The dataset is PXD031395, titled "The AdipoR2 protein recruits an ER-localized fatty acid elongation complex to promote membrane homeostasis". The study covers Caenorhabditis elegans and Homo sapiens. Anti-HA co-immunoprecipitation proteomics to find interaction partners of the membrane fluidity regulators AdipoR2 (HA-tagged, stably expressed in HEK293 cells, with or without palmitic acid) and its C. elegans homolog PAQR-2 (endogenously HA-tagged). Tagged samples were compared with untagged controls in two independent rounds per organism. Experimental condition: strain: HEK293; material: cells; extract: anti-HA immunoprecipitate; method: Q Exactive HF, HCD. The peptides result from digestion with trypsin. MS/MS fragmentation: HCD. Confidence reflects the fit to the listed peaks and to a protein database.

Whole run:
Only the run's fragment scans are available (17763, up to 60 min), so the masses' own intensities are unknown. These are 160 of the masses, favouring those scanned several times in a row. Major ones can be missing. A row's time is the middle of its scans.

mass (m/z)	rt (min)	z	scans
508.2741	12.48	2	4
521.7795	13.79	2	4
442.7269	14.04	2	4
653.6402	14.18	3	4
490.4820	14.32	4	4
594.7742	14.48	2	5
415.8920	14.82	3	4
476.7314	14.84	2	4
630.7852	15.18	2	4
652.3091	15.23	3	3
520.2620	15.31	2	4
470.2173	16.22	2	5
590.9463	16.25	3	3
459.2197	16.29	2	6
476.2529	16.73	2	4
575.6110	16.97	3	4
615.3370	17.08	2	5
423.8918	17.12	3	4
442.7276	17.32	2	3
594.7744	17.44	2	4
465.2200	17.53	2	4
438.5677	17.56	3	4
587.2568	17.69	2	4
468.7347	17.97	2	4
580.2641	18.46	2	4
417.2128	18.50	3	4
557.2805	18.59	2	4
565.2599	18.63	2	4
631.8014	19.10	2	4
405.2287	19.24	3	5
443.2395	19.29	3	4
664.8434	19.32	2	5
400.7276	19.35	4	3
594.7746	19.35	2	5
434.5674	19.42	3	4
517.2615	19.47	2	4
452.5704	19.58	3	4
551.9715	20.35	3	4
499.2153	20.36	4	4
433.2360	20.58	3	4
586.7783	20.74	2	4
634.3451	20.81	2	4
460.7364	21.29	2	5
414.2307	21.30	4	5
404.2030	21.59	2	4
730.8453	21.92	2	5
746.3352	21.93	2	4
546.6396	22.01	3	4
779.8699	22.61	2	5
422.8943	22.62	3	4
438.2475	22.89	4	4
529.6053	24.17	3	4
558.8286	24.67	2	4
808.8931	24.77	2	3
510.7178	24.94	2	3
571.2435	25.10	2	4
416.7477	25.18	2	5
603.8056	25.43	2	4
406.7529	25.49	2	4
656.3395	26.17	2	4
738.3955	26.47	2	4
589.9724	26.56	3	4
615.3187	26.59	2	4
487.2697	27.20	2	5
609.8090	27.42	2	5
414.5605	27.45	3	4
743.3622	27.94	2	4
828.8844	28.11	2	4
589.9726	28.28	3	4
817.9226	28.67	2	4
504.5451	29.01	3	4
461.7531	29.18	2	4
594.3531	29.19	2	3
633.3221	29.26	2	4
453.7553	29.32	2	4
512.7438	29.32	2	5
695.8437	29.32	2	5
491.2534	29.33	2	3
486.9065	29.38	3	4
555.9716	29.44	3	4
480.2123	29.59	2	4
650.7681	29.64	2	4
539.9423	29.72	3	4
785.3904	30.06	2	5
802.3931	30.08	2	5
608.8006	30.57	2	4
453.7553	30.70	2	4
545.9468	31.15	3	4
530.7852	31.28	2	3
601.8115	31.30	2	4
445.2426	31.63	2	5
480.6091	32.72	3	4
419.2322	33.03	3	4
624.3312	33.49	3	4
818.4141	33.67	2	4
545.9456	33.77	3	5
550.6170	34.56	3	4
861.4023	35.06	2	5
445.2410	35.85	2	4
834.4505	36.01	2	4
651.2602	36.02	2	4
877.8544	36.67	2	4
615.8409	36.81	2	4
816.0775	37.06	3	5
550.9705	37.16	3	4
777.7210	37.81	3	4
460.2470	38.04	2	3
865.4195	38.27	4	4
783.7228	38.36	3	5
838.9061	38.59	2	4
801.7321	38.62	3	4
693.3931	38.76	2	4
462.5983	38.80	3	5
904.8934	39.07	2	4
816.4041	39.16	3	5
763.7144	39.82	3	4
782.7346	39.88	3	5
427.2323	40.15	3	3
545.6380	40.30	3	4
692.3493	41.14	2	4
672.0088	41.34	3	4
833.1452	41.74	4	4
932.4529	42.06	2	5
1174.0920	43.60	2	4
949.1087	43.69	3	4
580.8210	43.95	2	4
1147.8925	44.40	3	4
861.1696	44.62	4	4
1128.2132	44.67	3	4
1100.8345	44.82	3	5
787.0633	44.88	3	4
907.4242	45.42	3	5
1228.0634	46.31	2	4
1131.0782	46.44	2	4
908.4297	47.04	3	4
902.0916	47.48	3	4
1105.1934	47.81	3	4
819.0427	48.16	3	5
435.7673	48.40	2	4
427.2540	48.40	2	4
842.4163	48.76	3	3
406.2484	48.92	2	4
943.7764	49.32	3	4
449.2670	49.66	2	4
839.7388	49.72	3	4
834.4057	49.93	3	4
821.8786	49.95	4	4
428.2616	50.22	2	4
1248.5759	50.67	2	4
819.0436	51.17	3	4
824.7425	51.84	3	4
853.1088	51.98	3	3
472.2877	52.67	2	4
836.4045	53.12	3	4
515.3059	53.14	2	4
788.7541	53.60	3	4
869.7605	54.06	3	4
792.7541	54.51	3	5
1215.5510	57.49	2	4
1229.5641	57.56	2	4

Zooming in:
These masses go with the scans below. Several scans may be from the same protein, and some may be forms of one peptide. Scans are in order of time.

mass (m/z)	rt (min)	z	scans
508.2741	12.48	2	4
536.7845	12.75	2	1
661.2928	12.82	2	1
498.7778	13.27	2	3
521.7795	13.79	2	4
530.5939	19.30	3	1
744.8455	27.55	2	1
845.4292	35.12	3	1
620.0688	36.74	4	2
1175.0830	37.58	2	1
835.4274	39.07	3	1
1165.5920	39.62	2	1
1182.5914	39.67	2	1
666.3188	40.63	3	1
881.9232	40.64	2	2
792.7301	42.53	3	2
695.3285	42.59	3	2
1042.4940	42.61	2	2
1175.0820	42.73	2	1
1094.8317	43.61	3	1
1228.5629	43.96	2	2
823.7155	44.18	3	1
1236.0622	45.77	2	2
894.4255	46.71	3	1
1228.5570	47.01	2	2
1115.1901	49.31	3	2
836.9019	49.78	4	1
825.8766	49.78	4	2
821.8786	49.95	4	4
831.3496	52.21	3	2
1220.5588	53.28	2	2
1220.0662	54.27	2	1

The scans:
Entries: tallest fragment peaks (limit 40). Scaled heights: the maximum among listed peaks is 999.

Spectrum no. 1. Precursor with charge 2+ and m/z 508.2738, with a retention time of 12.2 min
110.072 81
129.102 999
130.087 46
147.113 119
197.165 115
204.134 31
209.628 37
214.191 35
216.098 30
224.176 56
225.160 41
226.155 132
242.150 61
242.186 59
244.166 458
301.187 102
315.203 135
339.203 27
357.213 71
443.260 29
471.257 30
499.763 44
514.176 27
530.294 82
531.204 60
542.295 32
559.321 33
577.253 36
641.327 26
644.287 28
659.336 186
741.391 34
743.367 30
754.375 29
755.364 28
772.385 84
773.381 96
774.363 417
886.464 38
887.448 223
Explained peaks:
ion	m/z
y1 +K	147.113
y2 +P	244.166
y3 +A	315.203
y4 +Q	443.260
y5 +S	530.294
y6 +E	659.336
y7 +N[+0.9840]	774.363
y8 +L	887.448
b2 +KL	242.186
b3 +N[+0.9840]	357.213
b7	772.385
y1-H2O	129.102
y1-NH3	130.087
y2-H2O	226.155
y6-H2O	641.327
b2-H2O	224.176
b2-NH3	225.160
b3-H2O	339.203
b7-H2O	754.375
b7-NH3	755.364
a2	214.191
p-NH3 2+	499.763
internal-SQ	216.098
Shortlist:
#1 KLN[+0.9840]ESQAPK (very strong, 99%)

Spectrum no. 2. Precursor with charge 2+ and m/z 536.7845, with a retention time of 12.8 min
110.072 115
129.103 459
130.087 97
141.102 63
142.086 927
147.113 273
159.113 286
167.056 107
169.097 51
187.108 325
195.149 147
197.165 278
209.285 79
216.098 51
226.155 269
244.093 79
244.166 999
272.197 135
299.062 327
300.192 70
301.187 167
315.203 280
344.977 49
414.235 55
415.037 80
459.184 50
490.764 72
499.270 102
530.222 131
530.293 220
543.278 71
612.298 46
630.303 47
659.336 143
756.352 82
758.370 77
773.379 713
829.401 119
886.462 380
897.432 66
Compared with scan 1, the neutral mass is about 57.02 Da heavier. Shared peaks include that scan's y1, y2, y3, y5 and y6. Moved by the same mass: scan 1's b3 to 414.235, b7 to 829.401.
Explained peaks:
ion	m/z
y1 +K	147.113
y2 +P	244.166
y3 +A	315.203
y5 +SQ	530.293
y6 +E	659.336
y7 +N	773.379
y8 +L	886.462
b2 +K[+58.0055]L	300.192
b3 +N	414.235
b4 +E	543.278
b5 +S	630.303
b6 +Q	758.370
b7 +A	829.401
y1-H2O	129.103
y1-NH3	130.087
y2-H2O	226.155
y7-NH3	756.352
b5-H2O	612.298
a1	159.113
a2	272.197
internal-AP-CO	141.102
internal-AP	169.097
internal-SQ	216.098
internal-NE	244.093
internal-NESQ	459.184
Shortlist:
#1 K[+58.0055]LNESQAPK (moderate, 75%)
#2 something unlisted (very weak, 25%)

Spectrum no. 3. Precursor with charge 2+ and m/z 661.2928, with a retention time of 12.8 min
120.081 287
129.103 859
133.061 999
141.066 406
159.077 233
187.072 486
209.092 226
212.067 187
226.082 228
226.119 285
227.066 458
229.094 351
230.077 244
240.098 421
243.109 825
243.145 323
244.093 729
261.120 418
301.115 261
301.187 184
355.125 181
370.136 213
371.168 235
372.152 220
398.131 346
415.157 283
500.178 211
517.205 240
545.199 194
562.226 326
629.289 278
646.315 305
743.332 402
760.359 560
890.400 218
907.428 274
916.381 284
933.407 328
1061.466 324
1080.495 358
Explained peaks:
ion	m/z
y1 +N	133.061
y2 +Q	261.120
y5 +KEQ	646.315
y6 +N	760.359
y7 +F	907.428
b2 +AD	187.072
b3 +N	301.115
b4 +N	415.157
b5 +F	562.226
b8 +NKE	933.407
b9 +Q	1061.466
y2-H2O	243.109
y2-NH3	244.093
y3-H2O	371.168
y3-NH3	372.152
y5-NH3	629.289
y6-NH3	743.332
y7-NH3	890.400
b4-NH3	398.131
b5-NH3	545.199
b8-NH3	916.381
a2	159.077
internal-NN	229.094
internal-DN	230.077
internal-NK	243.145
Imm-F	120.081
Shortlist:
#1 ADNNFNKEQQN (very strong, 99%)

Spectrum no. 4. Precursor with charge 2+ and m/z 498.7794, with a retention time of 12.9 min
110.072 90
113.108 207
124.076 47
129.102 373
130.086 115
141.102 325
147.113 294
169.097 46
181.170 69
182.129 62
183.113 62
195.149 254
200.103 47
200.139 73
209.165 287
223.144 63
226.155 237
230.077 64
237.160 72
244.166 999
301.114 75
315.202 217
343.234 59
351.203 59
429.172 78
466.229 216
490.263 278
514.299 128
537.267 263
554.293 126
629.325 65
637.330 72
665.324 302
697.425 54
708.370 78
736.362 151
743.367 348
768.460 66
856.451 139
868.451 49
Relative to scan 1, this peptide measures about 18.99 Da lighter. Recurring here: that scan's y1, y2 and y3. Moved by the same mass: scan 1's y8 to 868.451.
Explained peaks:
ion	m/z
y1 +K	147.113
y2 +P	244.166
y3 +A	315.202
y8	868.451
b5	554.293
y1-H2O	129.102
y1-NH3	130.086
y2-H2O	226.155
b5-NH3	537.267
b6-NH3	665.324
b7-NH3	736.362
p-NH3 2+	490.263
internal-AP-CO	141.102
internal-AP	169.097
internal-QA	200.103
Shortlist:
#1 KLNE[-18.0106]SQAPK (weak, 50%)
#2 KLNES[-18.0106]QAPK (very weak, 35%)
#3 something unlisted (very weak, 15%)

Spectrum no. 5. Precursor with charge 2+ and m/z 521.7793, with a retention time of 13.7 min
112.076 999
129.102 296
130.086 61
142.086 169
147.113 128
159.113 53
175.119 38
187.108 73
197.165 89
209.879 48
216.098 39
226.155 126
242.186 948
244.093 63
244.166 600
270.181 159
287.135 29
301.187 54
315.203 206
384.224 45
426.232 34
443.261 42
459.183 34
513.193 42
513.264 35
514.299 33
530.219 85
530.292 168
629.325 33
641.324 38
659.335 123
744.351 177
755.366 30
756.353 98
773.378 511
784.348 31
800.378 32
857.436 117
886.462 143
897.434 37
Compared with scan 1, the neutral mass is about 27.01 Da heavier. The peaks in common include scan 1's y1, y2, y3, y4, y5 and y6. Shifted by that mass: scan 1's b3 to 384.224.
Explained peaks:
ion	m/z
y1 +K	147.113
y2 +P	244.166
y3 +A	315.203
y4 +Q	443.261
y5 +S	530.292
y6 +E	659.335
y7 +N	773.378
y8 +L	886.462
b2 +K[+27.9949]L	270.181
b3 +N	384.224
b4 +E	513.264
y1-NH3	130.086
y2-H2O	226.155
y4-NH3	426.232
y6-H2O	641.324
y7-H2O	755.366
y7-NH3	756.353
a1	129.102
a2	242.186
internal-SQ	216.098
internal-NE	244.093
internal-SQA	287.135
internal-NESQ	459.183
Shortlist:
#1 K[+27.9949]LNESQAPK (strong, 90%)

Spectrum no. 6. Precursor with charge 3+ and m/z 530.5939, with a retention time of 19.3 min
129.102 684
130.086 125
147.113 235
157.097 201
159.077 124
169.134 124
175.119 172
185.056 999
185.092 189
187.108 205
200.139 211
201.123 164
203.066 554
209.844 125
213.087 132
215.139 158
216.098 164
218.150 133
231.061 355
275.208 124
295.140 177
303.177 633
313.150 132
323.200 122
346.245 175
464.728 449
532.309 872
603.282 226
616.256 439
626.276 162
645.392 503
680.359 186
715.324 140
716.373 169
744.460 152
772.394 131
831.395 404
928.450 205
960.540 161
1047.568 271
Explained peaks:
ion	m/z
y1 +K	147.113
y2 +K	275.208
y3 +A	346.245
y5 +GE	532.309
y6 +L	645.392
y6 2+	323.200
y7 +V	744.460
y9 +TN[+0.9840]	960.540
y10 +S	1047.568
y13 2+ +PSQ	680.359
b2 +DD	231.061
y1-H2O	129.102
y1-NH3	130.086
a2	203.066
internal-PSQ-H2O	295.140
internal-PSQ	313.150
internal-PSQSTN[+0.9840]	616.256
Shortlist:
#1 DDPSQSTN[+0.9840]VLGEAKK (strong, 95%)

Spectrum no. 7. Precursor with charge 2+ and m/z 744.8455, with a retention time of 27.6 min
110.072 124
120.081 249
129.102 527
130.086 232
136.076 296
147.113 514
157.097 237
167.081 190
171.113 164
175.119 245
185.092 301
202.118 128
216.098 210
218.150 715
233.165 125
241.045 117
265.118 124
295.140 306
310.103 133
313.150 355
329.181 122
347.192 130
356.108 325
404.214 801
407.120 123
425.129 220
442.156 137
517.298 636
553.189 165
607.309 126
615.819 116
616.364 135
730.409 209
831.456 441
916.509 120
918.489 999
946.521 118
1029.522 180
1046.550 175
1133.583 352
Explained peaks:
ion	m/z
y1 +K	147.113
y2 +A	218.150
y3 +E	347.192
y4 +G	404.214
y5 +L	517.298
y6 +V	616.364
y7 +N	730.409
y8 +T	831.456
y9 +S	918.489
y10 +Q	1046.550
y11 +S	1133.583
y12 2+ +P	615.819
b3 +[+27.9949]-DDP	356.108
y1-H2O	129.102
y1-NH3	130.086
y3-H2O	329.181
y10-NH3	1029.522
y12-NH3 2+	607.309
b2-H2O	241.045
b4-H2O	425.129
b5-H2O	553.189
internal-PS-CO	157.097
internal-PS-H2O	167.081
internal-LG	171.113
internal-PS	185.092
internal-SQ	216.098
internal-PSQ-H2O	295.140
internal-PSQ	313.150
Shortlist:
#1 [+27.9949]-DDPSQSTNVLGEAK (strong, 90%)

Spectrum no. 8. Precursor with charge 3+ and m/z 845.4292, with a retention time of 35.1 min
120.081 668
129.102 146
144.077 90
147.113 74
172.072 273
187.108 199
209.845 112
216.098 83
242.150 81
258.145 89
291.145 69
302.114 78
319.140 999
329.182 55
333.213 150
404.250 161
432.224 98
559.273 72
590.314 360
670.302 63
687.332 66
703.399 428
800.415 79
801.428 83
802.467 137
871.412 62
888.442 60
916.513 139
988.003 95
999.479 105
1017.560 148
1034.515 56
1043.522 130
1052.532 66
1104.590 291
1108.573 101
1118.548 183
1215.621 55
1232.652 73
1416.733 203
Explained peaks:
ion	m/z
y1 +K	147.113
y2 +K[+58.0055]	333.213
y3 +A	404.250
y5 +GE	590.314
y6 +L	703.399
y7 +V	802.467
y8 +N	916.513
y9 +T	1017.560
y10 +S	1104.590
y11 +Q	1232.652
y13 +PS	1416.733
y18 2+	988.003
y20 2+ +IQ	1108.573
b2 +NG	172.072
b3 +F	319.140
b4 +I	432.224
b10	1118.548
y1-H2O	129.102
y4-H2O 2+	258.145
y19-NH3 2+	1043.522
b3-NH3	302.114
a2	144.077
a3	291.145
internal-QS	216.098
internal-IQ	242.150
internal-IQS	329.182
Imm-F	120.081
Shortlist:
#1 NGFIQSLKDDPSQSTNVLGEAK[+58.0055]K (moderate, 75%)
#2 something unlisted (very weak, 25%)

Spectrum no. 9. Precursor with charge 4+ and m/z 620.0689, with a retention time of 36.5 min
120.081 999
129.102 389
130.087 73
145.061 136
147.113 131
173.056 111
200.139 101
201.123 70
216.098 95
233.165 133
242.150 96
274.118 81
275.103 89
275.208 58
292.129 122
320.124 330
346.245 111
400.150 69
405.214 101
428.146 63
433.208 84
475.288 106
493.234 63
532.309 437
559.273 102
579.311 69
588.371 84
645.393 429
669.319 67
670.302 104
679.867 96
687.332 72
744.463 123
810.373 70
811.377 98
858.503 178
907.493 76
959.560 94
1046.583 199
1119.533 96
Against scan 6, this peptide measures about 887.49 Da heavier. Shared peaks include that scan's y1, y2, y3, y5, y6 and y7.
Explained peaks:
ion	m/z
y1 +K	147.113
y2 +K	275.208
y3 +A	346.245
y4 +E	475.288
y5 +G	532.309
y6 +L	645.393
y7 +V	744.463
y8 +N	858.503
y9 +T	959.560
y10 +S	1046.583
y13 2+ +PSQ	679.867
b2 +N[+0.9840]G	173.056
b3 +F	320.124
b4 +I	433.208
b10	1119.533
y1-H2O	129.102
y1-NH3	130.087
y11-NH3 2+	579.311
a2	145.061
a3	292.129
a4	405.214
internal-AK	200.139
internal-SL	201.123
internal-QS	216.098
internal-IQ	242.150
Imm-F	120.081
Shortlist:
#1 N[+0.9840]GFIQSLKDDPSQSTNVLGEAKK (very strong, 98%)

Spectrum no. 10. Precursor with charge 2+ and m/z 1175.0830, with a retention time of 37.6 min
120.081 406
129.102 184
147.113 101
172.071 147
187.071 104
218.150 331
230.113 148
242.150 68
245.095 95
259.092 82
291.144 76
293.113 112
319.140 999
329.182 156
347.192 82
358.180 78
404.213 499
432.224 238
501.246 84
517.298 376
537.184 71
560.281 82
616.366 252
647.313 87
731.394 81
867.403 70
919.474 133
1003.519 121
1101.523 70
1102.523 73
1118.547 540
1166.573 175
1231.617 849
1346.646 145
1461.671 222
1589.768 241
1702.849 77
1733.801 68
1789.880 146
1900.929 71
Against scan 9, this peptide measures about 128.10 Da lighter. Recurring here: that scan's y1. Moved by the same mass: scan 9's y3 to 218.150 (y2 here), y4 to 347.192 (y3 here), y5 to 404.213 (y4 here), y6 to 517.298 (y5 here), y7 to 616.366 (y6 here).
Explained peaks:
ion	m/z
y1 +K	147.113
y2 +A	218.150
y3 +E	347.192
y4 +G	404.213
y5 +L	517.298
y6 +V	616.366
y7 +N[+0.9840]	731.394
y9 +ST	919.474
y12 +PSQ	1231.617
y13 +D	1346.646
y14 +D	1461.671
y15 +K	1589.768
y16 +L	1702.849
y17 +S	1789.880
b2 +NG	172.071
b3 +F	319.140
b4 +I	432.224
b5 +Q	560.281
b6 +S	647.313
b9 +LKD	1003.519
b10 +D	1118.547
b16	1733.801
b16 2+	867.403
y1-H2O	129.102
y3-H2O	329.182
y18-NH3	1900.929
b10-NH3	1101.523
a3	291.144
p-NH3 2+	1166.573
internal-GE	187.071
internal-IQ	242.150
Imm-F	120.081
b10-NH3 M+1	1102.523
Shortlist:
#1 NGFIQSLKDDPSQSTN[+0.9840]VLGEAK (very strong, 99%)

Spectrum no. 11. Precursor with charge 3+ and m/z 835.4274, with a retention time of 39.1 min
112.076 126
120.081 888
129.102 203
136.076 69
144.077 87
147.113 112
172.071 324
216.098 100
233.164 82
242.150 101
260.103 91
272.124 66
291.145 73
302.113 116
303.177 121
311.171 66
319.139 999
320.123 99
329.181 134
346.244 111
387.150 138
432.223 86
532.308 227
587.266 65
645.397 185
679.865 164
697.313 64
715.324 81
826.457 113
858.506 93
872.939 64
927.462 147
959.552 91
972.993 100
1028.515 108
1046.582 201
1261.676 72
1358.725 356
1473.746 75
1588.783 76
Compared with scan 9, this peptide measures about 27.01 Da heavier. Shared peaks include scan 9's y1, y3, y5, y6, y8, y9, y10 and y13 2+.
Explained peaks:
ion	m/z
y1 +K	147.113
y3 +AK	346.244
y5 +GE	532.308
y6 +L	645.397
y8 +NV	858.506
y9 +T	959.552
y10 +S	1046.582
y12 +SQ	1261.676
y13 +P	1358.725
y13 2+	679.865
y14 +D	1473.746
y15 +D	1588.783
y16 2+ +K[+27.9949]	872.939
y18 2+ +SL	972.993
b2 +NG	172.071
b3 +F	319.139
b4 +I	432.223
y1-H2O	129.102
y19-NH3 2+	1028.515
b3-NH3	302.113
a2	144.077
a3	291.145
internal-QS	216.098
internal-IQ	242.150
internal-K[+27.9949]D	272.124
internal-IQS-H2O	311.171
internal-IQS	329.181
internal-K[+27.9949]DD	387.150
Imm-F	120.081
Shortlist:
#1 NGFIQSLK[+27.9949]DDPSQSTNVLGEAKK (strong, 90%)

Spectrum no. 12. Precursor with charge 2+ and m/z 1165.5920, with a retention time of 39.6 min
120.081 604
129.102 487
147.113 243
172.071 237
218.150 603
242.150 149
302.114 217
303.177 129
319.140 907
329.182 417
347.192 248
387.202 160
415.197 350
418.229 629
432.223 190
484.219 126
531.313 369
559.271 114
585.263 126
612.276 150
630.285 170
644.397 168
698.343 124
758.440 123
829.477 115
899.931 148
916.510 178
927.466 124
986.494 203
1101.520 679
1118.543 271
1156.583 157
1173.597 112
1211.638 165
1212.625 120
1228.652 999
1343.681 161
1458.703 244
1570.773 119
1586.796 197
Explained peaks:
ion	m/z
y1 +K	147.113
y2 +A	218.150
y3 +E	347.192
y12	1212.625
y15 +KDD	1570.773
b2 +NG	172.071
b3 +F	319.140
b4 +I	432.223
b10	1118.543
y1-H2O	129.102
y3-H2O	329.182
b3-NH3	302.114
b4-NH3	415.197
b6-NH3	630.285
b9-NH3	986.494
b10-NH3	1101.520
p-H2O 2+	1156.583
internal-IQ	242.150
Imm-F	120.081
Shortlist:
#1 NGFIQSLKDDPSQST[-18.0106]NVLGEAK (very weak, 15%)
#2 NGFIQSLKDDPSQS[-18.0106]TNVLGEAK (very weak, 10%)
#3 NGFIQSLKDDPS[-18.0106]QSTNVLGEAK (very weak, 10%)
#4 something unlisted (moderate, 65%)

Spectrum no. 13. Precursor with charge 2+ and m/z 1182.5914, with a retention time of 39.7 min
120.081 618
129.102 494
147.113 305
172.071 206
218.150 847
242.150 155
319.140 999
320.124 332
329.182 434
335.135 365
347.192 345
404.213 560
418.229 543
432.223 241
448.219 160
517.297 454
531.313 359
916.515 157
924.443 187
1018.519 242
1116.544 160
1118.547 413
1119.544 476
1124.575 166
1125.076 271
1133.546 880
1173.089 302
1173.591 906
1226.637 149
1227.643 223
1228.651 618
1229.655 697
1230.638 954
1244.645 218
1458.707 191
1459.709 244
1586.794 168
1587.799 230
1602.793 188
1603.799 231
Explained peaks:
ion	m/z
y1 +K	147.113
y2 +A	218.150
y3 +E	347.192
y4 +G	404.213
y5 +L	517.297
b2 +NG	172.071
b3 +F	319.140
b4 +I	432.223
b10	1118.547
b17 2+	924.443
y1-H2O	129.102
y3-H2O	329.182
y11-NH3	1116.544
p-H2O 2+	1173.591
internal-IQ	242.150
Imm-F	120.081
b10 M+1	1119.544
Shortlist:
#1 NGFIQSLKDDP[+15.9949]SQSTNVLGEAK (very weak, 25%)
#2 something unlisted (moderate, 75%)

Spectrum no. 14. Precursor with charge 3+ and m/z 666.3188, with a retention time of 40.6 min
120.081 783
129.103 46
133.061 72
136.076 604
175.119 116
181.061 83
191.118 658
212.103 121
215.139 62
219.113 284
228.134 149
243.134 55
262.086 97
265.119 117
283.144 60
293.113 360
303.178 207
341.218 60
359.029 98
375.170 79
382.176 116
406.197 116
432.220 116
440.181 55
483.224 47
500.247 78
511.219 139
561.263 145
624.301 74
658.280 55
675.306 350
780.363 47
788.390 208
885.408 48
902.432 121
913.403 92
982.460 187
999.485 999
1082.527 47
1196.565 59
Explained peaks:
ion	m/z
y1 +R	175.119
y2 +Q	303.178
y3 +E	432.220
y4 +E	561.263
y5 +N	675.306
y6 +L	788.390
y7 +N	902.432
y8 +P	999.485
y8 2+	500.247
b2 +AF	219.113
b3 +Y	382.176
b4 +E	511.219
b5 +I	624.301
y5-NH3	658.280
y7-NH3	885.408
y8-NH3	982.460
y9-CH4SO	1082.527
y10-CH4SO	1196.565
a2	191.118
a4	483.224
internal-PN	212.103
internal-EI-CO	215.139
internal-LN	228.134
internal-EI	243.134
internal-NM[+15.9949]	262.086
internal-YE-CO	265.119
internal-YE	293.113
internal-ILN	341.218
internal-LNM[+15.9949]	375.170
internal-YEI	406.197
internal-FYE	440.181
Imm-F	120.081
Imm-Y	136.076
Shortlist:
#1 AFYEILNM[+15.9949]PNLNEEQR (very strong, 99%)

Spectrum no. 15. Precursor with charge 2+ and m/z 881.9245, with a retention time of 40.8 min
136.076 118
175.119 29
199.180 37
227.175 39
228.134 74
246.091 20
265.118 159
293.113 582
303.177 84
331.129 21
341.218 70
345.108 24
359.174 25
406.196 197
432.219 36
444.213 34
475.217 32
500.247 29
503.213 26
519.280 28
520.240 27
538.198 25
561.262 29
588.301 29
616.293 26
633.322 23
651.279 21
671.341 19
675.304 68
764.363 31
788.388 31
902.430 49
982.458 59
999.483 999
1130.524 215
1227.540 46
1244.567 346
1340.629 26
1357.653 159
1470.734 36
Against scan 14, this peptide measures about 234.10 Da lighter. Shared peaks include that scan's y2, y3, y4, y5, y6, y7, y8 and y8 2+.
Explained peaks:
ion	m/z
y1 +R	175.119
y2 +Q	303.177
y3 +E	432.219
y4 +E	561.262
y5 +N	675.304
y6 +L	788.388
y7 +N	902.430
y8 +P	999.483
y8 2+	500.247
y9 +M	1130.524
y10 +N	1244.567
y11 +L	1357.653
y12 +I	1470.734
b2 +YE	293.113
b3 +I	406.196
b4 +L	519.280
b5 +N	633.322
b6 +M	764.363
y8-NH3	982.458
y10-NH3	1227.540
y11-NH3	1340.629
b5-NH3	616.293
a2	265.118
internal-IL-CO	199.180
internal-IL	227.175
internal-LN	228.134
internal-NM	246.091
internal-ILN	341.218
internal-LNM	359.174
Imm-Y	136.076
Shortlist:
#1 YEILNMPNLNEEQR (very strong, 99%)

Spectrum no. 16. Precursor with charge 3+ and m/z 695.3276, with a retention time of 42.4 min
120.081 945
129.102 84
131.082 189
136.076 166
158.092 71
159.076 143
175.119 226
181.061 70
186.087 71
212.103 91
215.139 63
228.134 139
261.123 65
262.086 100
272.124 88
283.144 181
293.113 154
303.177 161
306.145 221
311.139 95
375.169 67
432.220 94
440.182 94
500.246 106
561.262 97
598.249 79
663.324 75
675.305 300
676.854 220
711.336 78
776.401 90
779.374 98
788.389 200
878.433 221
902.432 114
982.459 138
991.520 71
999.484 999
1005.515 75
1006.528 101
Against scan 14, this peptide measures about 87.03 Da heavier. Shared peaks include scan 14's y2, y3, y4, y5, y6, y7, y8 and y8 2+. Moved by the same mass: that scan's b2 to 306.145 (b3 here), b4 to 598.249 (b5 here), b5 to 711.336 (b6 here).
Explained peaks:
ion	m/z
y1 +R	175.119
y2 +Q	303.177
y3 +E	432.220
y4 +E	561.262
y5 +N	675.305
y6 +L	788.389
y7 +N	902.432
y8 +P	999.484
y8 2+	500.246
b2 +SA	159.076
b3 +F	306.145
b5 +YE	598.249
b6 +I	711.336
y1-NH3	158.092
y8-NH3	982.459
a2	131.082
internal-PN	212.103
internal-LN	228.134
internal-NM[+15.9949]	262.086
internal-FY-CO	283.144
internal-YE	293.113
internal-FY	311.139
internal-LNM[+15.9949]	375.169
internal-FYE	440.182
Imm-F	120.081
Imm-Y	136.076
Shortlist:
#1 SAFYEILNM[+15.9949]PNLNEEQR (very strong, 99%)

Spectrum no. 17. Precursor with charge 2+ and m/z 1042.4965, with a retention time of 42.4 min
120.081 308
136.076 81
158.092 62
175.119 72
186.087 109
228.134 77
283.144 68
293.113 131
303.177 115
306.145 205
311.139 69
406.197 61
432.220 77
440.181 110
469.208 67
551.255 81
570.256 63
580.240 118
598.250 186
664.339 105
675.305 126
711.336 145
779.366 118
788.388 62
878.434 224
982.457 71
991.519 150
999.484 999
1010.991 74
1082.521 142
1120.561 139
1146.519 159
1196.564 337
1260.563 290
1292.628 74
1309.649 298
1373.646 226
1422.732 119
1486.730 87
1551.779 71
Same neutral mass as scan 16, in a different charge state and at about the same time. Recurring here: that scan's b5, b6, y1, y2, y3, y5, y6 and y8.
Explained peaks:
ion	m/z
y1 +R	175.119
y2 +Q	303.177
y3 +E	432.220
y5 +NE	675.305
y6 +L	788.388
y8 +PN	999.484
y9 +M[+15.9949]	1146.519
y10 +N	1260.563
y11 +L	1373.646
y12 +I	1486.730
b3 +SAF	306.145
b4 +Y	469.208
b5 +E	598.250
b6 +I	711.336
y1-NH3	158.092
y8-NH3	982.457
y9-CH4SO	1082.521
y10-CH4SO	1196.564
y11-CH4SO	1309.649
y12-CH4SO	1422.732
y13-CH4SO	1551.779
b5-H2O	580.240
a5	570.256
internal-LN	228.134
internal-FY-CO	283.144
internal-YE	293.113
internal-FY	311.139
internal-YEI	406.197
internal-FYE	440.181
Imm-F	120.081
Imm-Y	136.076
Shortlist:
#1 SAFYEILNM[+15.9949]PNLNEEQR (very strong, 99%)

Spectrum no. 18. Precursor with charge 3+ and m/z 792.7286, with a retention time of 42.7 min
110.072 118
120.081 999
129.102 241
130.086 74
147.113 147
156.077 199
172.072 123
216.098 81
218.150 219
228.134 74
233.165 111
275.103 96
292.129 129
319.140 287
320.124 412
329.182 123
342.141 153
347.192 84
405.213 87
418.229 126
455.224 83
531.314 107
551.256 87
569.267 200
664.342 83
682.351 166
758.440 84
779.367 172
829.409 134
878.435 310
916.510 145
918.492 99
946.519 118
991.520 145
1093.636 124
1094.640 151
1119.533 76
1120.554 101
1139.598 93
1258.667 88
Explained peaks:
ion	m/z
y1 +K	147.113
y2 +A	218.150
y3 +E	347.192
y9	918.492
b2 +NG	172.072
b3 +F	319.140
y1-H2O	129.102
y1-NH3	130.086
y3-H2O	329.182
Imm-F	120.081
Shortlist:
#1 NGFIQSLK[+27.9949]DDPSQSTNVLGEAK (very weak, 25%)
#2 NGFIQSLKDDPS[+27.9949]QSTNVLGEAK (very weak, 5%)
#3 NGFIQS[+27.9949]LKDDPSQSTNVLGEAK (very weak, 5%)
#4 something unlisted (moderate, 65%)

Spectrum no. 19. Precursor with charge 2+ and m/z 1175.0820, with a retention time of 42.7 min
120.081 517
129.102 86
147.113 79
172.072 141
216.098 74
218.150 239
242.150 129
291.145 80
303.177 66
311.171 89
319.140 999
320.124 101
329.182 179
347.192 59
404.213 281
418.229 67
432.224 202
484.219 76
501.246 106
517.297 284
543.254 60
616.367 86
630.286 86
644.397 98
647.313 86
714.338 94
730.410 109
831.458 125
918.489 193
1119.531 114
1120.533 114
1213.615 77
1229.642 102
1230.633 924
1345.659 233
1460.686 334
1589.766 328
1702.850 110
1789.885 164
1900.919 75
Explained peaks: no ion series assigned
Shortlist: no peptide assigned

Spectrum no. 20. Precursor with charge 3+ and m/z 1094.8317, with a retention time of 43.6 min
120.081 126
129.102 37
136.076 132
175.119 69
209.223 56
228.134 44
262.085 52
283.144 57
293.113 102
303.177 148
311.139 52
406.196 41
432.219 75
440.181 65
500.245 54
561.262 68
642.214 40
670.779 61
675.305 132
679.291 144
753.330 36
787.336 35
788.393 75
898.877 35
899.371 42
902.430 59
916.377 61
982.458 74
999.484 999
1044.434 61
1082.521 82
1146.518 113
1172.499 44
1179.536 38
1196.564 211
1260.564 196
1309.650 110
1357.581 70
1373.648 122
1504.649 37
Explained peaks:
ion	m/z
y1 +R	175.119
y2 +Q	303.177
y3 +E	432.219
y4 +E	561.262
y5 +N	675.305
y6 +L	788.393
y7 +N	902.430
y8 +P	999.484
y8 2+	500.245
y9 +M[+15.9949]	1146.518
y10 +N	1260.564
y11 +L	1373.648
b7	787.336
b8 +E	916.377
b9 +Q	1044.434
b10 +Q	1172.499
b12 +NA	1357.581
b12 2+	679.291
b13 +F	1504.649
b15 2+ +YE	898.877
y8-NH3	982.458
y9-CH4SO	1082.521
y10-CH4SO	1196.564
y11-CH4SO	1309.650
b6-NH3	642.214
b12-NH3 2+	670.779
internal-LN	228.134
internal-NM[+15.9949]	262.085
internal-FY-CO	283.144
internal-YE	293.113
internal-FY	311.139
internal-YEI	406.196
internal-FYE	440.181
Imm-F	120.081
Imm-Y	136.076
b15 2+ M+1	899.371
Shortlist:
#1 ADNN[-17.0265]FNKEQQNAFYEILNM[+15.9949]PNLNEEQR (very weak, 25%)
#2 ADNNFN[-17.0265]KEQQNAFYEILNM[+15.9949]PNLNEEQR (very weak, 25%)
#3 ADN[-17.0265]NFNKEQQNAFYEILNM[+15.9949]PNLNEEQR (very weak, 20%)
#4 something unlisted (very weak, 30%)

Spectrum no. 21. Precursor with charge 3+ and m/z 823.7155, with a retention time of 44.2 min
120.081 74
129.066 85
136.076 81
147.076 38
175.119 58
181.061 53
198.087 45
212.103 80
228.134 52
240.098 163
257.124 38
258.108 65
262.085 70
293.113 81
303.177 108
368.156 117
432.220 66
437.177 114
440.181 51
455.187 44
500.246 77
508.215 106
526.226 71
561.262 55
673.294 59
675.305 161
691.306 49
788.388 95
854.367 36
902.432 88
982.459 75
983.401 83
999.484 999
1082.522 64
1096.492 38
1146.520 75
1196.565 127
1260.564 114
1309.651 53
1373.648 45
Explained peaks: no ion series assigned
Shortlist: unidentified

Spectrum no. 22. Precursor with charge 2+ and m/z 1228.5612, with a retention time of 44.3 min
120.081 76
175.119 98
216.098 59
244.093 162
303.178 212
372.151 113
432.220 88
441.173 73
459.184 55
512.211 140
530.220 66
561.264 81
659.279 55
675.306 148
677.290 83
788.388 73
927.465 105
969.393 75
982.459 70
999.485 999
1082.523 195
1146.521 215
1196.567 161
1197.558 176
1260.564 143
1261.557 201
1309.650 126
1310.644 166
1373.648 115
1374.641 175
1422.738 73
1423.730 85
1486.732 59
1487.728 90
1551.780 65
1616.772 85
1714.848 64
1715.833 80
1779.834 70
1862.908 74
Against scan 17, this peptide measures about 372.13 Da heavier. Shared peaks include that scan's y1, y2, y3, y5, y6, y8 and y9.
Explained peaks:
ion	m/z
y1 +R	175.119
y2 +Q	303.178
y3 +E	432.220
y4 +E	561.264
y5 +N	675.306
y6 +L	788.388
y8 +PN	999.485
y9 +M[+15.9949]	1146.521
y10 +N[+0.9840]	1261.557
y11 +L	1374.641
y12 +I	1487.728
y13 +E	1616.772
y14 +Y	1779.834
b2 +DQ	244.093
b3 +Q	372.151
b4 +S	459.184
b5 +A	530.220
b6 +F	677.290
b8 +YE	969.393
y8-NH3	982.459
y9-CH4SO	1082.523
y10-CH4SO	1197.558
y14-CH4SO	1715.833
b4-H2O	441.173
b5-H2O	512.211
b6-H2O	659.279
a2	216.098
Imm-F	120.081
Shortlist:
#1 DQQSAFYEILN[+0.9840]M[+15.9949]PNLNEEQR (weak, 60%)
#2 DQQSAFYEILNM[+15.9949]PNLNEEQR picked at isotope +1 (very weak, 30%)

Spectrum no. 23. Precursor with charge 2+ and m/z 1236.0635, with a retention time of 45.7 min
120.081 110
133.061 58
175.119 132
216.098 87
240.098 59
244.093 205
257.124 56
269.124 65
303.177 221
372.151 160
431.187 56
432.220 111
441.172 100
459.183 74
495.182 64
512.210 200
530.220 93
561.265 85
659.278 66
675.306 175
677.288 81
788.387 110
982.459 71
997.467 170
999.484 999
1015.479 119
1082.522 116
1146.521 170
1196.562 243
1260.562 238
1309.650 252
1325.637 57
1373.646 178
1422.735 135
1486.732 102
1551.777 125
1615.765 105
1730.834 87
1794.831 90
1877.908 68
Relative to scan 15, this peptide measures about 708.28 Da heavier. Shared peaks include that scan's y1, y2, y3, y4, y5, y6 and y8.
Explained peaks:
ion	m/z
y1 +R	175.119
y2 +Q	303.177
y3 +E	432.220
y4 +E	561.265
y5 +N	675.306
y6 +L	788.387
y8 +PN	999.484
y14	1794.831
b2 +DQ	244.093
b3 +Q	372.151
b4 +S	459.183
b5 +A	530.220
b6 +F	677.288
y8-NH3	982.459
b4-H2O	441.172
b5-H2O	512.210
b6-H2O	659.278
a2	216.098
a4	431.187
internal-QQ	257.124
Imm-F	120.081
Shortlist:
#1 DQQSAFYEILNM[+31.9898]PNLNEEQR (moderate, 80%)
#2 something unlisted (very weak, 20%)

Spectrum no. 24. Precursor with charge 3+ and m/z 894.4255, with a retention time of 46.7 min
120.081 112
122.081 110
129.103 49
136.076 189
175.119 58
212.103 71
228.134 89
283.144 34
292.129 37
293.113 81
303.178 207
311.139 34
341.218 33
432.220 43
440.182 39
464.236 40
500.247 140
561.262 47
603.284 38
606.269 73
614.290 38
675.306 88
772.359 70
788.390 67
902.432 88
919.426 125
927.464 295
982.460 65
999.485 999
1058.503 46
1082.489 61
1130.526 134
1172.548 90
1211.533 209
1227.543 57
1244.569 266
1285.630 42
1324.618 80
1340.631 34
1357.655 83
Compared with scan 15, the neutral mass is about 918.42 Da heavier. Recurring here: scan 15's y5, y6, y7, y8, y8 2+, y9, y10 and y11. Moved by the same mass: that scan's b2 to 1211.533 (b10 here), b3 to 1324.618 (b11 here).
Explained peaks:
ion	m/z
y1 +R	175.119
y2 +Q	303.178
y3 +E	432.220
y4 +E	561.262
y5 +N	675.306
y6 +L	788.390
y7 +N	902.432
y8 +P	999.485
y8 2+	500.247
y9 +M	1130.526
y10 +N	1244.569
y11 +L	1357.655
b5	614.290
b7 +SA	772.359
b8 +F	919.426
b9 +Y	1082.489
b10 +E	1211.533
b10 2+	606.269
b11 +I	1324.618
y8-NH3	982.460
y10-NH3	1227.543
y11-NH3	1340.631
internal-PN	212.103
internal-LN	228.134
internal-FY-CO	283.144
internal-YE	293.113
internal-FY	311.139
internal-ILN	341.218
internal-FYE	440.182
Imm-F	120.081
Imm-Y	136.076
Shortlist:
#1 NKDQQSAFYEILNMPNLNEEQR (very strong, 99%)

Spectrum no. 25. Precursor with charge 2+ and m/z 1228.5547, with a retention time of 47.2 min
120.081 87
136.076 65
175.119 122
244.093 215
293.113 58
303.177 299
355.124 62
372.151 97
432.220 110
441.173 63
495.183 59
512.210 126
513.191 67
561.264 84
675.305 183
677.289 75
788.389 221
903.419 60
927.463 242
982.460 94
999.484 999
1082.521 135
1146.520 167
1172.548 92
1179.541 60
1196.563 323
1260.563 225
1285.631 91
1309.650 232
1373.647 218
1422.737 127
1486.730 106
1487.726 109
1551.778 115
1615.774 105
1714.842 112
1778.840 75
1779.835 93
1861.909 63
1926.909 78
Explained peaks:
ion	m/z
y1 +R	175.119
y2 +Q	303.177
y3 +E	432.220
y4 +E	561.264
y5 +N	675.305
y6 +L	788.389
y8 +PN	999.484
y9 +M[+15.9949]	1146.520
y10 +N	1260.563
y11 +L	1373.647
y12 +I	1486.730
y13 +E	1615.774
y14 +Y	1778.840
b2 +DQ	244.093
b3 +Q	372.151
b6 +SAF	677.289
y8-NH3	982.460
y9-CH4SO	1082.521
y10-CH4SO	1196.563
y11-CH4SO	1309.650
y12-CH4SO	1422.737
y13-CH4SO	1551.778
y14-CH4SO	1714.842
y15-CH4SO	1861.909
b3-NH3	355.124
b4-H2O	441.173
b5-H2O	512.210
b5-NH3	513.191
internal-YE	293.113
Imm-F	120.081
Imm-Y	136.076
y12 M+1	1487.726
y14 M+1	1779.835
Shortlist:
#1 DQQSAFYEILNM[+15.9949]PNLNEEQR picked at isotope +1 (moderate, 75%)
#2 something unlisted (very weak, 25%)

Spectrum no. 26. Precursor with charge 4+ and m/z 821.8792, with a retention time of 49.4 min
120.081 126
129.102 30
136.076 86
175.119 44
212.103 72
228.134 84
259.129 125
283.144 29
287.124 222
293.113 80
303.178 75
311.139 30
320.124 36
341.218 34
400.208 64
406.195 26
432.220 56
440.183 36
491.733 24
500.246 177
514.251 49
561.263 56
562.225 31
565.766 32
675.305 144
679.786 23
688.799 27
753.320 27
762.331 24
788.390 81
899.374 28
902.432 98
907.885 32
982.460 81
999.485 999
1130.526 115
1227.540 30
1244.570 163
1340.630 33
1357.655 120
Explained peaks:
ion	m/z
y1 +R	175.119
y2 +Q	303.178
y3 +E	432.220
y4 +E	561.263
y5 +N	675.305
y6 +L	788.390
y7 +N	902.432
y8 +P	999.485
y8 2+	500.246
y9 +M	1130.526
y9 2+	565.766
y10 +N	1244.570
y11 +L	1357.655
b5	562.225
b15 2+	907.885
y8-NH3	982.460
y8-NH3 2+	491.733
y10-NH3	1227.540
y11-NH3	1340.630
b12-NH3 2+	679.786
b13-NH3 2+	753.320
b15-NH3 2+	899.374
internal-PN	212.103
internal-LN	228.134
internal-FY-CO	283.144
internal-YE	293.113
internal-FY	311.139
internal-ILN	341.218
internal-YEI	406.195
internal-FYE	440.183
Imm-F	120.081
Imm-Y	136.076
Shortlist:
#1 ADNNFNKEQQN[+0.9840]AFYEILNMPNLNEEQR (very weak, 30%)
#2 ADNNFN[+0.9840]KEQQNAFYEILNMPNLNEEQR (very weak, 25%)
#3 ADNNFNKEQQ[+0.9840]NAFYEILNMPNLNEEQR (very weak, 15%)
#4 ADNNFNKEQ[+0.9840]QNAFYEILNMPNLNEEQR (very weak, 10%)
#5 something unlisted (very weak, 20%)

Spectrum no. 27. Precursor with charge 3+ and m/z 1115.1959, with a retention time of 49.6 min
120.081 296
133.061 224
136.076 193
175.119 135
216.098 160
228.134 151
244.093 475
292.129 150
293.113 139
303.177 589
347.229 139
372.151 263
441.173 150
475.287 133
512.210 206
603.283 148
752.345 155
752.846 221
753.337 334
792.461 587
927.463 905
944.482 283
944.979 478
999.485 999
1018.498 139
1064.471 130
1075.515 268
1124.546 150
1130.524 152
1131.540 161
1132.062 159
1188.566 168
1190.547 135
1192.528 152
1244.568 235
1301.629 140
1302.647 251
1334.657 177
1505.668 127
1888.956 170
Explained peaks:
ion	m/z
y3 +SLK	347.229
y4 +Q	475.287
y7 +GFI	792.461
y16 2+	944.482
b2 +DQ	244.093
b3 +Q	372.151
b4-H2O	441.173
b5-H2O	512.210
b9-H2O	1064.471
a2	216.098
Imm-F	120.081
Imm-Y	136.076
y16 2+ M+1	944.979
Shortlist:
#1 DQQSAFYEILNM[+15.9949]PNLNEEQRN[+0.9840]GFIQSLK (weak, 50%)
#2 something unlisted (weak, 50%)

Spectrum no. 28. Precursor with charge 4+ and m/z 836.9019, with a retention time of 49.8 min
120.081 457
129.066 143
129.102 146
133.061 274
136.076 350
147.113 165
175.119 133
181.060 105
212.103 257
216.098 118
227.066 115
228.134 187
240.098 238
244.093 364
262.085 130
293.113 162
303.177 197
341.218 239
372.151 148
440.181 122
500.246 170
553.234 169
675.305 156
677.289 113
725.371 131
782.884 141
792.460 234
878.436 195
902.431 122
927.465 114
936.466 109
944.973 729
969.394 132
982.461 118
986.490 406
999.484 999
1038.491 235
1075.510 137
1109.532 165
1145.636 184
Explained peaks:
ion	m/z
y1 +K	147.113
y7	792.460
y12 2+	725.371
b2 +DQ	244.093
b3 +Q	372.151
b6 +SAF	677.289
b8 +YE	969.394
y1-H2O	129.102
b2-NH3	227.066
a2	216.098
internal-ILN	341.218
internal-FYE	440.181
Imm-F	120.081
Imm-Y	136.076
Shortlist:
#1 DQQSAFYEILNM[+15.9949]PNLNEEQRN[+0.9840]GFIQSLK picked at isotope +1 (strong, 85%)
#2 something unlisted (very weak, 15%)

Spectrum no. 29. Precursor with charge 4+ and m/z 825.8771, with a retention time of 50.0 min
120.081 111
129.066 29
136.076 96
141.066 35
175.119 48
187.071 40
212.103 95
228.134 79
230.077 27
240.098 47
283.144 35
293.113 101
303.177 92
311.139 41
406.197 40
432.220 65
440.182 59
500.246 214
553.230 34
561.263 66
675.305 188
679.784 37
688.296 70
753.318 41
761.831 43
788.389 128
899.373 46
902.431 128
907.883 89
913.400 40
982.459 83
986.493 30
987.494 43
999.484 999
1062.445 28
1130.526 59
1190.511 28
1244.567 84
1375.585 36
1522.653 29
Explained peaks:
ion	m/z
y1 +R	175.119
y2 +Q	303.177
y3 +E	432.220
y4 +E	561.263
y5 +N	675.305
y6 +L	788.389
y7 +N	902.431
y8 +P	999.484
y8 2+	500.246
b2 +AD	187.071
b9	1062.445
b10 +Q	1190.511
b12 +NA	1375.585
b12 2+	688.296
b13 +F	1522.653
b13 2+	761.831
b15 2+ +YE	907.883
y8-NH3	982.459
b12-NH3 2+	679.784
b13-NH3 2+	753.318
b15-NH3 2+	899.373
internal-PN	212.103
internal-LN	228.134
internal-DN	230.077
internal-FY-CO	283.144
internal-YE	293.113
internal-FY	311.139
internal-YEI	406.197
internal-FYE	440.182
Imm-F	120.081
Imm-Y	136.076
Shortlist:
#1 ADNN[+0.9840]FNKEQQNAFYEILNM[+15.9949]PNLNEEQR (very weak, 30%)
#2 ADNNFN[+0.9840]KEQQNAFYEILNM[+15.9949]PNLNEEQR (very weak, 25%)
#3 ADN[+0.9840]NFNKEQQNAFYEILNM[+15.9949]PNLNEEQR (very weak, 25%)
#4 ADNNFNKEQ[+0.9840]QNAFYEILNM[+15.9949]PNLNEEQR (very weak, 15%)

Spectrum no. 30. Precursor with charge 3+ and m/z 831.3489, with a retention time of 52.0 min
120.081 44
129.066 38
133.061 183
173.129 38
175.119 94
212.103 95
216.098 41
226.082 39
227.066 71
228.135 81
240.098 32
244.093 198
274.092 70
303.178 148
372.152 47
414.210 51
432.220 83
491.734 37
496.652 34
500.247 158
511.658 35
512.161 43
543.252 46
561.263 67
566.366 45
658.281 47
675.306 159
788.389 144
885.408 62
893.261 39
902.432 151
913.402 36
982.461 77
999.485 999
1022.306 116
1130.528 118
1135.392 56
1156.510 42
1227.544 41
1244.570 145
Compared with scan 24, the neutral mass is about 189.23 Da lighter. The peaks in common include scan 24's y4, y5, y6, y7, y8, y8 2+, y9 and y10. Shifted by that mass: that scan's b10 to 1022.306 (b8 here), b11 to 1135.392 (b9 here).
Explained peaks:
ion	m/z
y1 +R	175.119
y2 +Q	303.178
y3 +E	432.220
y4 +E	561.263
y5 +N	675.306
y6 +L	788.389
y7 +N	902.432
y8 +P	999.485
y8 2+	500.247
y9 +M	1130.528
y10 +N	1244.570
b2 +DQ	244.093
b3 +Q	372.152
b8	1022.306
b9 +I	1135.392
y3-H2O	414.210
y4-H2O	543.252
y5-NH3	658.281
y7-NH3	885.408
y8-NH3	982.461
y8-NH3 2+	491.734
y10-NH3	1227.544
b2-H2O	226.082
b2-NH3	227.066
a2	216.098
internal-PN	212.103
internal-LN	228.135
Imm-F	120.081
Shortlist:
#1 DQQSAFYEILNMPNLNEEQR and an iron(III) ion in place of three protons (+52.911 Da), position not fixed by the fragments (strong, 90%)

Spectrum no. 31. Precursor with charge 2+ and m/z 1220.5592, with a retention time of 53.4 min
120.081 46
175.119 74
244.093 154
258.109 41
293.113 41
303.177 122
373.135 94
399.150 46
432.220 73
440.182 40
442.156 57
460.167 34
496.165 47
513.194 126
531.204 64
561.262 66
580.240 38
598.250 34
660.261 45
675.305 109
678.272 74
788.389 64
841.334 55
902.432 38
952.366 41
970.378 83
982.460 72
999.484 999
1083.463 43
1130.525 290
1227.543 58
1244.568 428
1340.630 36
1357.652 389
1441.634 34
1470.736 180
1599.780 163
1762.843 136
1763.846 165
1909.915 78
Relative to scan 30, the neutral mass is about 51.92 Da lighter. Shared peaks include scan 30's y3, y4, y5, y6, y7, y8, y9 and y10. Shifted by that mass: that scan's b8 to 970.378, b9 to 1083.463.
Explained peaks:
ion	m/z
y1 +R	175.119
y2 +Q	303.177
y3 +E	432.220
y4 +E	561.262
y5 +N	675.305
y6 +L	788.389
y7 +N	902.432
y8 +P	999.484
y9 +M	1130.525
y10 +N	1244.568
y11 +L	1357.652
y12 +I	1470.736
y13 +E	1599.780
y14 +Y	1762.843
y15 +F	1909.915
b2 +DQ	244.093
b3 +Q[+0.9840]	373.135
b4 +S	460.167
b5 +A	531.204
b6 +F	678.272
b7 +Y	841.334
b8 +E	970.378
b9 +I	1083.463
b12 +LNM	1441.634
y8-NH3	982.460
y10-NH3	1227.543
y11-NH3	1340.630
b4-H2O	442.156
b5-H2O	513.194
b6-H2O	660.261
b8-H2O	952.366
internal-QQ[+0.9840]	258.109
internal-YE	293.113
internal-FYE	440.182
Imm-F	120.081
y14 M+1	1763.846
Shortlist:
#1 DQQ[+0.9840]SAFYEILNMPNLNEEQR (strong, 95%)

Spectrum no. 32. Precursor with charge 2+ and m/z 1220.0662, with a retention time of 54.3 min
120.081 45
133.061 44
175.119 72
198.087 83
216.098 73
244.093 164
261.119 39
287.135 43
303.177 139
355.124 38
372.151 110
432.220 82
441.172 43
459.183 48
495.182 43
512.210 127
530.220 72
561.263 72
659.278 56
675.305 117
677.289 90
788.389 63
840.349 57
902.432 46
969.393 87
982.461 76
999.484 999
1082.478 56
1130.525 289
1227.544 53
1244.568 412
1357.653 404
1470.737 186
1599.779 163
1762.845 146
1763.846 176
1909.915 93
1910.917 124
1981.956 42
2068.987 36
Relative to scan 31, the neutral mass is about 0.99 Da lighter. Shared peaks include scan 31's y8, y9, y10, y11, y12, y13, y14 and y15. Shifted by that mass: that scan's b3 to 372.151, b4 to 459.183, b5 to 530.220, b6 to 677.289, b7 to 840.349.
Explained peaks:
ion	m/z
y1 +R	175.119
y2 +Q	303.177
y3 +E	432.220
y4 +E	561.263
y5 +N	675.305
y6 +L	788.389
y7 +N	902.432
y8 +P	999.484
y9 +M	1130.525
y10 +N	1244.568
y11 +L	1357.653
y12 +I	1470.737
y13 +E	1599.779
y14 +Y	1762.845
y15 +F	1909.915
b2 +DQ	244.093
b3 +Q	372.151
b4 +S	459.183
b5 +A	530.220
b6 +F	677.289
b7 +Y	840.349
b8 +E	969.393
b9 +I	1082.478
y8-NH3	982.461
y10-NH3	1227.544
b3-NH3	355.124
b4-H2O	441.172
b5-H2O	512.210
b6-H2O	659.278
a2	216.098
internal-QSA	287.135
Imm-F	120.081
y14 M+1	1763.846
y15 M+1	1910.917
Shortlist:
#1 DQQSAFYEILNMPNLNEEQR (very strong, 99%)

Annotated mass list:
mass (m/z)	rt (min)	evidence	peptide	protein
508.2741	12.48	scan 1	KLN[+0.9840]ESQAPK	spa of Staphylococcus aureus, a contaminant
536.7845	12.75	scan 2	K[+58.0055]LNESQAPK (uncertain)	spa of Staphylococcus aureus, a contaminant, if the peptide is right
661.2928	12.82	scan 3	ADNNFNKEQQN	spa of Staphylococcus aureus, a contaminant
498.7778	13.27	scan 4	KLNE[-18.0106]SQAPK (site uncertain)	spa of Staphylococcus aureus, a contaminant
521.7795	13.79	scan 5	K[+27.9949]LNESQAPK	spa of Staphylococcus aureus, a contaminant
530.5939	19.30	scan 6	DDPSQSTN[+0.9840]VLGEAKK	spa of Staphylococcus aureus, a contaminant
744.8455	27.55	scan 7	[+27.9949]-DDPSQSTNVLGEAK	spa of Staphylococcus aureus, a contaminant
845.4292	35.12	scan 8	NGFIQSLKDDPSQSTNVLGEAK[+58.0055]K (uncertain)	spa of Staphylococcus aureus, a contaminant, if the peptide is right
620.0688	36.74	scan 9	N[+0.9840]GFIQSLKDDPSQSTNVLGEAKK	spa of Staphylococcus aureus, a contaminant
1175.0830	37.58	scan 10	NGFIQSLKDDPSQSTN[+0.9840]VLGEAK	spa of Staphylococcus aureus, a contaminant
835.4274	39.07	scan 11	NGFIQSLK[+27.9949]DDPSQSTNVLGEAKK	spa of Staphylococcus aureus, a contaminant
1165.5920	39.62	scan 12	NGFIQSLKDDPSQST[-18.0106]NVLGEAK (only a guess)	spa of Staphylococcus aureus, a contaminant, if the peptide is right
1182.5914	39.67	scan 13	NGFIQSLKDDP[+15.9949]SQSTNVLGEAK (only a guess)	spa of Staphylococcus aureus, a contaminant, if the peptide is right
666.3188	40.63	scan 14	AFYEILNM[+15.9949]PNLNEEQR	spa of Staphylococcus aureus, a contaminant
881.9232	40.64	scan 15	YEILNMPNLNEEQR	spa of Staphylococcus aureus, a contaminant
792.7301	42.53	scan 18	NGFIQSLK[+27.9949]DDPSQSTNVLGEAK (only a guess)	spa of Staphylococcus aureus, a contaminant, if the peptide is right
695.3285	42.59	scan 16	SAFYEILNM[+15.9949]PNLNEEQR	spa of Staphylococcus aureus, a contaminant
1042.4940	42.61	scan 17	SAFYEILNM[+15.9949]PNLNEEQR	spa of Staphylococcus aureus, a contaminant
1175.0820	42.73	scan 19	no label	-
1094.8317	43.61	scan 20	ADNN[-17.0265]FNKEQQNAFYEILNM[+15.9949]PNLNEEQR (only a guess)	spa of Staphylococcus aureus, a contaminant, if the peptide is right
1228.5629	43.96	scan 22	DQQSAFYEILN[+0.9840]M[+15.9949]PNLNEEQR (uncertain)	spa of Staphylococcus aureus, a contaminant
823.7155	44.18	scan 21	no label	-
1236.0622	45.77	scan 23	DQQSAFYEILNM[+31.9898]PNLNEEQR (uncertain)	spa of Staphylococcus aureus, a contaminant, if the peptide is right
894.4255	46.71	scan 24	NKDQQSAFYEILNMPNLNEEQR	spa of Staphylococcus aureus, a contaminant
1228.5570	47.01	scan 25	DQQSAFYEILNM[+15.9949]PNLNEEQR picked at isotope +1 (uncertain)	spa of Staphylococcus aureus, a contaminant, if the peptide is right
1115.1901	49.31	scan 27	DQQSAFYEILNM[+15.9949]PNLNEEQRN[+0.9840]GFIQSLK (only a guess)	spa of Staphylococcus aureus, a contaminant, if the peptide is right
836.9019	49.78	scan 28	DQQSAFYEILNM[+15.9949]PNLNEEQRN[+0.9840]GFIQSLK picked at isotope +1	spa of Staphylococcus aureus, a contaminant
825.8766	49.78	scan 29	ADNN[+0.9840]FNKEQQNAFYEILNM[+15.9949]PNLNEEQR (site uncertain)	spa of Staphylococcus aureus, a contaminant
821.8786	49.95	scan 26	ADNNFNKEQQN[+0.9840]AFYEILNMPNLNEEQR (site uncertain)	spa of Staphylococcus aureus, a contaminant
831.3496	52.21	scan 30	DQQSAFYEILNMPNLNEEQR, carrying an iron(III) ion in place of three protons (+52.911 Da) at an undetermined site	spa of Staphylococcus aureus, a contaminant
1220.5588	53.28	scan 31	DQQ[+0.9840]SAFYEILNMPNLNEEQR	spa of Staphylococcus aureus, a contaminant
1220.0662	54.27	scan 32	DQQSAFYEILNMPNLNEEQR	spa of Staphylococcus aureus, a contaminant

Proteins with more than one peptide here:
- Scans 1, 3, 4, 5, 6, 7, 9, 10, 11, 14, 15, 16, 17, 22, 24, 26, 28, 29, 30, 31 and 32: 13 peptides of Immunoglobulin G-binding protein A (spa, P38507, Staphylococcus aureus), a common contaminant. These scans cover residues 101-180 of its 508 residues. Scans 2, 8, 12, 13, 18, 20, 23, 25 and 27 may belong here too.